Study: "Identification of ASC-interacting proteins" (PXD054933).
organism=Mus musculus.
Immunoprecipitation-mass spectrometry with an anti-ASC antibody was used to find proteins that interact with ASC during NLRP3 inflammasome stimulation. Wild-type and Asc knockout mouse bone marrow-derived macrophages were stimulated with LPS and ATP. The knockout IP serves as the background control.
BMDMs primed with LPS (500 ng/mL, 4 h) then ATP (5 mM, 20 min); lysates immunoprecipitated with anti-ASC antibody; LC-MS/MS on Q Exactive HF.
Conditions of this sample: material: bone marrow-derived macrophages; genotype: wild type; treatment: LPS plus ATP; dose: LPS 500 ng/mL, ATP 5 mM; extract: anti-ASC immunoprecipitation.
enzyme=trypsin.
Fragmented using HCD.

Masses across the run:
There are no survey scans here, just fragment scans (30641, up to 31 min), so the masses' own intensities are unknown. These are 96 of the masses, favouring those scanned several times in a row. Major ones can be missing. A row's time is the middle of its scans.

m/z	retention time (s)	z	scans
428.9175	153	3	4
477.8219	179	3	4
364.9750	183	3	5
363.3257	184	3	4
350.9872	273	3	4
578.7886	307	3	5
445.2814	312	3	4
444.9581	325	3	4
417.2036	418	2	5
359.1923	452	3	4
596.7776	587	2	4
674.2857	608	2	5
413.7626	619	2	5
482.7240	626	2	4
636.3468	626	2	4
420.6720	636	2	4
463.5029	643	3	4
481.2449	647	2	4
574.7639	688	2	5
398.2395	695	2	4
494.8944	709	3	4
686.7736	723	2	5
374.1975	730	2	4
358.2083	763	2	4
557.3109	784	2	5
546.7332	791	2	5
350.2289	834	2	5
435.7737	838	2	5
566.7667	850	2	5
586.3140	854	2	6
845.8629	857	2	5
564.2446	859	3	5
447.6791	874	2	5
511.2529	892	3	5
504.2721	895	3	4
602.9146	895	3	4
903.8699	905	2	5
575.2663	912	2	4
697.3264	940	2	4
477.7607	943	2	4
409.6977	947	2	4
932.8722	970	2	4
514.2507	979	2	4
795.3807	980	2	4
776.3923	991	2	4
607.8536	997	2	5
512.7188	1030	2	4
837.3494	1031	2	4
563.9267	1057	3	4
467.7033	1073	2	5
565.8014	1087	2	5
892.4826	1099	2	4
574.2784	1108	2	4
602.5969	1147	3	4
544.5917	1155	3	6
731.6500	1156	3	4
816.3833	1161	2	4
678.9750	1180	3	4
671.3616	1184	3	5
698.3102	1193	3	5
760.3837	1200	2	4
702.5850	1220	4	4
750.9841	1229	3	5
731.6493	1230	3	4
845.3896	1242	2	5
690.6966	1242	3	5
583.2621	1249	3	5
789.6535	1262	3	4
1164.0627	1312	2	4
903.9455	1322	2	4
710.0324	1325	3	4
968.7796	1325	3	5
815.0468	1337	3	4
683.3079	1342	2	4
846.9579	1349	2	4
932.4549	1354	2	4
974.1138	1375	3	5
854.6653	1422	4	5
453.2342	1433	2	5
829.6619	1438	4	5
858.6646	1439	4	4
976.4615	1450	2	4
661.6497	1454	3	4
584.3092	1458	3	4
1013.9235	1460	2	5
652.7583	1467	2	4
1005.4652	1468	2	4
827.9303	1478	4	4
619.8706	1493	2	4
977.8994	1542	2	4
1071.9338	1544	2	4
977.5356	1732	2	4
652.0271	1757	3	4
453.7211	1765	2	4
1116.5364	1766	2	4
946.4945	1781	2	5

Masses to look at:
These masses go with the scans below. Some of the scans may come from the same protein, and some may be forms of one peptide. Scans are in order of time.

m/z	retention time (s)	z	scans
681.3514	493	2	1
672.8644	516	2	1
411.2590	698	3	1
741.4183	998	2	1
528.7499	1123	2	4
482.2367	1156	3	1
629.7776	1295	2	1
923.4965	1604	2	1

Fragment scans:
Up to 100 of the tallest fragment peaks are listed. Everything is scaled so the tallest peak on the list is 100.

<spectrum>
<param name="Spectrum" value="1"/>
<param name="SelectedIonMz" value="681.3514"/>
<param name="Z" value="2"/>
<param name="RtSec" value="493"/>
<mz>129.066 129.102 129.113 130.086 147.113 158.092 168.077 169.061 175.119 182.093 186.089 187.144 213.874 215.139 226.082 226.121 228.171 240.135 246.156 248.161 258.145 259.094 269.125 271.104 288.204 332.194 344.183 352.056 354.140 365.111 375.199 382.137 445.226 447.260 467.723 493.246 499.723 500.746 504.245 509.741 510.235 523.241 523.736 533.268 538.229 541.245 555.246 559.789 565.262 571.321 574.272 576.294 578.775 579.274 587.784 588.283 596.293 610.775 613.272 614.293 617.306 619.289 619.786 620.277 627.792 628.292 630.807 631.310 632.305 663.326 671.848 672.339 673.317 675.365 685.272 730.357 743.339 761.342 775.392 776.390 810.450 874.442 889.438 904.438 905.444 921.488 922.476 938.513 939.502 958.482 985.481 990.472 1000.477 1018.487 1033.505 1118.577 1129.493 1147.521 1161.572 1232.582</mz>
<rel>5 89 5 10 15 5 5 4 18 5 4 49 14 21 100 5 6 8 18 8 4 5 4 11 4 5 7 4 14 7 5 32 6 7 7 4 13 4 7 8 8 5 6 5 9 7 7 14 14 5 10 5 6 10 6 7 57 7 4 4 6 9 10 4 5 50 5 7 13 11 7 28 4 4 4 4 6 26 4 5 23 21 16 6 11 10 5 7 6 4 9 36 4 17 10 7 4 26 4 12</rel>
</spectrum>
First choice: GSVKGEEVEAGATK
Conf.: 90%
Labelled peaks: 129.102 (y1-H2O), 990.472 (y10), 672.339 (precursor-H2O^2), 147.113 (y1), 559.789 (y11^2), 130.086 (y1-NH3), 248.161 (y2), 447.260 (y5), 1118.577 (y11), 226.121 (b3-H2O), 576.294 (y6), 675.365 (y7)

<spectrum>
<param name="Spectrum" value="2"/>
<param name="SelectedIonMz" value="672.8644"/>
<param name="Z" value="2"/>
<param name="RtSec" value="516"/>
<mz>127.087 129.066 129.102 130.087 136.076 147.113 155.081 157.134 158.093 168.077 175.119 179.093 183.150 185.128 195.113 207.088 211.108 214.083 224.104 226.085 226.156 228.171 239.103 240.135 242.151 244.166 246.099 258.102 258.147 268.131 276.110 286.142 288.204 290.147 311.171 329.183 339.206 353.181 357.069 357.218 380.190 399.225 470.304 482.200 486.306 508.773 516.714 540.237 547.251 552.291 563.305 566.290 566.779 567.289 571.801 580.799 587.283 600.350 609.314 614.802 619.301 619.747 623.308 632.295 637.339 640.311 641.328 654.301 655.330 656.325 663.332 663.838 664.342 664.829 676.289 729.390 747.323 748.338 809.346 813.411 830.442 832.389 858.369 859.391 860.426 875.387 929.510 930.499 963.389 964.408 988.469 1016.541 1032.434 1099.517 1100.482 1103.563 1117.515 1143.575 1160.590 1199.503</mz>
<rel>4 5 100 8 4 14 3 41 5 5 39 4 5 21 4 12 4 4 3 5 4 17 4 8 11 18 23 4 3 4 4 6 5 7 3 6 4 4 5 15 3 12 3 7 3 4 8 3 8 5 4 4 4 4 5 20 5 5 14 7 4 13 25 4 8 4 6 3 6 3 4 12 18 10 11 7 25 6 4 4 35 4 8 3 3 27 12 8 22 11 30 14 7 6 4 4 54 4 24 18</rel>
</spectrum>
First choice: ALGSSVTENNKPK
Conf.: 90%
Labelled peaks: 129.102 (y1-H2O), 157.134 (a2), 830.442 (y7), 1160.590 (y11), 185.128 (b2), 580.799 (y11^2), 664.342 (precursor-NH3^2), 244.166 (y2), 1016.541 (y9), 147.113 (y1), 929.510 (y8), 242.151 (b3), 130.087 (y1-NH3), 240.135 (int. LGS-H2O), 637.339 (y12^2), 729.390 (y6), 329.183 (b4), 571.801 (y11-H2O^2), 552.291 (y10^2), 600.350 (y5), 226.156 (y2-H2O), 508.773 (y9^2), 1103.563 (y10), 1143.575 (y11-NH3), 813.411 (y7-NH3), 258.147 (int. LGS), 311.171 (b4-H2O), 486.306 (y4)

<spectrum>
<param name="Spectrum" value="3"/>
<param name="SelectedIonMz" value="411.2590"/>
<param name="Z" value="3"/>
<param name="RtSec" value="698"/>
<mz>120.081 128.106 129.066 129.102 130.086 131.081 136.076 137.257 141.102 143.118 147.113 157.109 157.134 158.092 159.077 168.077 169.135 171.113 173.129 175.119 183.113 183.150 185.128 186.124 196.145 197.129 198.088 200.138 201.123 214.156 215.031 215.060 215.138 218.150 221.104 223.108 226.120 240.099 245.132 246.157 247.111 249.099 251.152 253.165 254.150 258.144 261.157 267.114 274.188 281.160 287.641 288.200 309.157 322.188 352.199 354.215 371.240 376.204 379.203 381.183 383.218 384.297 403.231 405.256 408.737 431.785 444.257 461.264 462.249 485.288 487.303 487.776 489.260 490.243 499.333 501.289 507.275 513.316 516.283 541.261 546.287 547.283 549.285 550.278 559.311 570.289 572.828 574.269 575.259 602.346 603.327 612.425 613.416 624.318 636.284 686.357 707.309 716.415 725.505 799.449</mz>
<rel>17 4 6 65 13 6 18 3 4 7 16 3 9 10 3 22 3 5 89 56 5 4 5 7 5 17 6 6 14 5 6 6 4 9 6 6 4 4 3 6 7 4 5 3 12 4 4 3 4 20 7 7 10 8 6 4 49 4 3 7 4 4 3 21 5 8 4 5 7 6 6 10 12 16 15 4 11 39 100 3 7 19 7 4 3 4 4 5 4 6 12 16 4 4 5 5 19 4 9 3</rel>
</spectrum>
First choice: QLQHLLKPVR
Conf.: 99%
Labelled peaks: 175.119 (y1), 371.240 (y3), 405.256 (precursor-H2O^3), 490.243 (b4-NH3), 612.425 (y5), 499.333 (y4), 489.260 (b4-H2O), 603.327 (b5-NH3), 158.092 (y1-NH3), 725.505 (y6), 431.785 (y7^2), 186.124 (y3^2), 352.199 (b3-H2O), 487.303 (y8-NH3^2), 602.346 (b5-H2O), 214.156 (a2), 354.215 (y3-NH3), 274.188 (y2), 716.415 (b6-NH3), 245.132 (b4-H2O^2), 157.109 (y1-H2O)

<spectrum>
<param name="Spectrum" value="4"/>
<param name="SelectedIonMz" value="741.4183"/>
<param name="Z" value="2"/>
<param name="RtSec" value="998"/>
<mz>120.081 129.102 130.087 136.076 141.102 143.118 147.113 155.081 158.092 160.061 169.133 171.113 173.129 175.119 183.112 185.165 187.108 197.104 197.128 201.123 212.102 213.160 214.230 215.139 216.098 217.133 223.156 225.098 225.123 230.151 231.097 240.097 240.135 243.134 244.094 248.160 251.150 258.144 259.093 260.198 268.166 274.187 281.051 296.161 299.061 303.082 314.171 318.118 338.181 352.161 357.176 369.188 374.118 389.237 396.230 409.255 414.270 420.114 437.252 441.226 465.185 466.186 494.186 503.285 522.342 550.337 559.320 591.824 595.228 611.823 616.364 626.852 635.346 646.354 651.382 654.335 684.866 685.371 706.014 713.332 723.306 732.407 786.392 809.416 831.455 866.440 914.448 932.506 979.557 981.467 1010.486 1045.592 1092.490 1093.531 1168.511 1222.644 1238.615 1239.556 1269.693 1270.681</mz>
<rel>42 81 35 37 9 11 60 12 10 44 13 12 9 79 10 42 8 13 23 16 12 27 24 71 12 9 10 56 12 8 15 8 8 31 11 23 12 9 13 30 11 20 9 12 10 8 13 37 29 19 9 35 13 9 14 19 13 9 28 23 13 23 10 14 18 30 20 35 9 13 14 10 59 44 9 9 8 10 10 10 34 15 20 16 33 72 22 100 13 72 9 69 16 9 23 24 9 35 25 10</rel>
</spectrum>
First choice: LVSHLTSQLNELK
Conf.: 99%
Labelled peaks: 932.506 (y8), 129.102 (y1-H2O), 1045.592 (y9), 147.113 (y1), 635.346 (y11^2), 185.165 (a2), 591.824 (y10^2), 130.087 (y1-NH3), 831.455 (y7), 260.198 (y2), 550.337 (b5), 338.181 (int. SHL), 437.252 (b4), 213.160 (b2), 1269.693 (y11), 1222.644 (b11), 409.255 (a4), 522.342 (a5), 732.407 (precursor-H2O^2), 503.285 (y4), 616.364 (y5), 979.557 (b9), 611.823 (b11^2), 685.371 (y12^2+i), 357.176 (int. LNE), 389.237 (y3), 651.382 (b6), 684.866 (y12^2)

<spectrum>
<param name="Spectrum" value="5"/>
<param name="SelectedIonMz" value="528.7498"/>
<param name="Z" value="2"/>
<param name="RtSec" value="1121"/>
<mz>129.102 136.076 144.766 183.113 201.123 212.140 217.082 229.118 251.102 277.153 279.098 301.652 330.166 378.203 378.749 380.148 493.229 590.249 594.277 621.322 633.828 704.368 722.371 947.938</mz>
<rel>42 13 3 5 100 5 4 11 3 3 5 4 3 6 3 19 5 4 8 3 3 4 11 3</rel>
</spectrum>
First choice: unidentified

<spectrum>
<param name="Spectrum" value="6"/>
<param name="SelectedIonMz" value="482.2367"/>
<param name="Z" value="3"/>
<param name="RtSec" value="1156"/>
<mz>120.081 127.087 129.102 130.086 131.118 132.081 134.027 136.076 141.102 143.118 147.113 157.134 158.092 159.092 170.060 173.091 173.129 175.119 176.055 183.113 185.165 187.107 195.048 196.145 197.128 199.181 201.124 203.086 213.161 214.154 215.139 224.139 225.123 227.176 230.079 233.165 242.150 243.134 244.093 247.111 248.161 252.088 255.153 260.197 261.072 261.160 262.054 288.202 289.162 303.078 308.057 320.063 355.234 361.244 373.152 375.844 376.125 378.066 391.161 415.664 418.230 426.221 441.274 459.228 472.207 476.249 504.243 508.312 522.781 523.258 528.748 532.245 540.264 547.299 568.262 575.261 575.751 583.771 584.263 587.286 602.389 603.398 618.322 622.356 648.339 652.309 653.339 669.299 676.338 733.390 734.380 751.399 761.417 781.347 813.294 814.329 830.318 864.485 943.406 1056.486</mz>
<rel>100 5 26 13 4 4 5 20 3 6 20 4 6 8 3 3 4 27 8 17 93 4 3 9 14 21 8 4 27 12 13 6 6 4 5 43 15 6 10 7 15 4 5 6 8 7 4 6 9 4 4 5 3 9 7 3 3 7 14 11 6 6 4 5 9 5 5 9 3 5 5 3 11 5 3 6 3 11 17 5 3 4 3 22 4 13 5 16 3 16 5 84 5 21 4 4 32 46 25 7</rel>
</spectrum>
First choice: FLQLLC[+58.0055]ENHNR
Conf.: 90%
Labelled peaks: 120.081 (immonium F), 233.165 (a2), 830.318 (y6), 175.119 (y1), 943.406 (y7), 584.263 (y9-NH3^2), 583.771 (y9-H2O^2), 540.264 (y4), 415.664 (y6^2), 472.207 (y7^2), 289.162 (y2), 1056.486 (y8), 261.160 (b2), 426.221 (y3), 158.092 (y1-NH3), 528.748 (y8^2), 813.294 (y6-NH3), 355.234 (int. LQL)
Further peaks fit a co-eluting peptide: VLENFLTK (2+, m/z 482.28): 147.113 (y1), 213.161 (b2), 248.161 (y2), 361.244 (y3), 508.312 (y4), 622.356 (y5), 751.399 (y6), 864.485 (y7)

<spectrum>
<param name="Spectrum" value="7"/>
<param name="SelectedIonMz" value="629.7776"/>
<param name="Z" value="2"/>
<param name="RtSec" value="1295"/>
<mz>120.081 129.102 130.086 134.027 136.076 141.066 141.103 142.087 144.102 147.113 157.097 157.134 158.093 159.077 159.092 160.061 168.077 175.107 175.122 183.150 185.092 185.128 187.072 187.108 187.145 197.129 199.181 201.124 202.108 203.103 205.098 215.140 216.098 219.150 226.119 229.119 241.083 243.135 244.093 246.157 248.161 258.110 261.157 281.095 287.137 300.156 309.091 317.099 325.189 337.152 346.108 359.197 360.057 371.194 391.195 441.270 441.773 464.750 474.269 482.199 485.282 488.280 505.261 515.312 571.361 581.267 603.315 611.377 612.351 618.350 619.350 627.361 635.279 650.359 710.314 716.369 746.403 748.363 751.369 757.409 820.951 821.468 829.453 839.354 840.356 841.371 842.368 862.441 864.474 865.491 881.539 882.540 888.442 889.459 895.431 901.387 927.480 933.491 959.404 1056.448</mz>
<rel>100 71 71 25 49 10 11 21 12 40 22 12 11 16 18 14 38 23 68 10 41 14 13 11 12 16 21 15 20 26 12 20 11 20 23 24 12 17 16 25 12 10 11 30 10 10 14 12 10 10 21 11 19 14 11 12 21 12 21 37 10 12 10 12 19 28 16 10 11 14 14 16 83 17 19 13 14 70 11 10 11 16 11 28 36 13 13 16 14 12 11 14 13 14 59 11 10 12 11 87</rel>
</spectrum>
First choice: TTC[+58.0055]FIC[+58.0055]GLER
Conf.: 90%
Labelled peaks: 120.081 (immonium F), 1056.448 (y8), 635.279 (y5), 748.363 (y6), 175.122 (y1), 895.431 (y7), 185.092 (b2-H2O), 203.103 (b2), 175.107 (a2), 474.269 (y4), 346.108 (b3-H2O), 158.093 (y1-NH3), 300.156 (int. GLE), 287.137 (y2-NH3)

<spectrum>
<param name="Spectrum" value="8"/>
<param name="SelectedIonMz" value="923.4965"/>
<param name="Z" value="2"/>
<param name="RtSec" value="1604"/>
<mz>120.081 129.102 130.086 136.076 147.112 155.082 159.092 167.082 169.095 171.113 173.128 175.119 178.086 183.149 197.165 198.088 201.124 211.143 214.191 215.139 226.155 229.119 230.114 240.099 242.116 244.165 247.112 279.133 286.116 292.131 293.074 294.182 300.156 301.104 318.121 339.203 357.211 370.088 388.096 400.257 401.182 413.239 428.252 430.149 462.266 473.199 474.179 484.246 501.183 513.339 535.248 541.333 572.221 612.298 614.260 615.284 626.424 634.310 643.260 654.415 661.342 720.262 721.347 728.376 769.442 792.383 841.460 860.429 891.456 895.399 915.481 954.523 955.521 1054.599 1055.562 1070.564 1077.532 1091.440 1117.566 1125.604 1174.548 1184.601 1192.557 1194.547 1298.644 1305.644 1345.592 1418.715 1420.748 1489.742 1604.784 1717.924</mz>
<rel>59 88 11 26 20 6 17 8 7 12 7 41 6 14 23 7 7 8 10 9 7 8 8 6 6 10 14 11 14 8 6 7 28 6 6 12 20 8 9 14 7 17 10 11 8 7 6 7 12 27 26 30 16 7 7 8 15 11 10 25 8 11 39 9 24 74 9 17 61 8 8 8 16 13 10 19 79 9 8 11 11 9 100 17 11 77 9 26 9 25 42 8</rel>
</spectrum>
First choice: KIDALLDWVASVGSSER
Conf.: 90%
Labelled peaks: 1192.557 (y11), 1077.532 (y10), 1305.644 (y12), 792.383 (y8), 891.456 (y9), 1604.784 (y15), 175.119 (y1), 721.347 (y7), 541.333 (b5), 300.156 (int. IDA), 513.339 (a5), 535.248 (y5), 1418.715 (y13), 1489.742 (y14), 654.415 (b6), 769.442 (b7), 357.211 (b3), 413.239 (int. IDAL), 159.092 (immonium W), 955.521 (b8), 626.424 (a6), 400.257 (a4), 1054.599 (b9), 171.113 (int. VA), 339.203 (b3-H2O), 1174.548 (y11-H2O), 634.310 (y6), 428.252 (b4), 214.191 (a2), 229.119 (int. ID), 201.124 (int. ID-CO), 401.182 (int. DWV)

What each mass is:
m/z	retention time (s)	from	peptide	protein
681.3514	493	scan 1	GSVKGEEVEAGATK	Itpr3
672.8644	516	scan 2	ALGSSVTENNKPK	Mia3
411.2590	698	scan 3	QLQHLLKPVR	Itpr3
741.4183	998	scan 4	LVSHLTSQLNELK	Itpr3
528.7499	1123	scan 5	unassigned	-
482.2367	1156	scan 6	FLQLLC[+58.0055]ENHNR	Itpr3 (or a close relative)
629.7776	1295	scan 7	TTC[+58.0055]FIC[+58.0055]GLER	Itpr3 (or a close relative)
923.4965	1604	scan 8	KIDALLDWVASVGSSER	Macf1

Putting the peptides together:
- Scans 1, 3, 4, 6 and 7: 5 peptides of Inositol 1,4,5-trisphosphate-gated calcium channel ITPR3 (Itpr3, P70227). These scans cover residues 1132-1145, 1875-1885, 2065-2074, 2535-2544 and 2634-2646 of its 2670 residues. 2 of the peptides could also come from a close relative.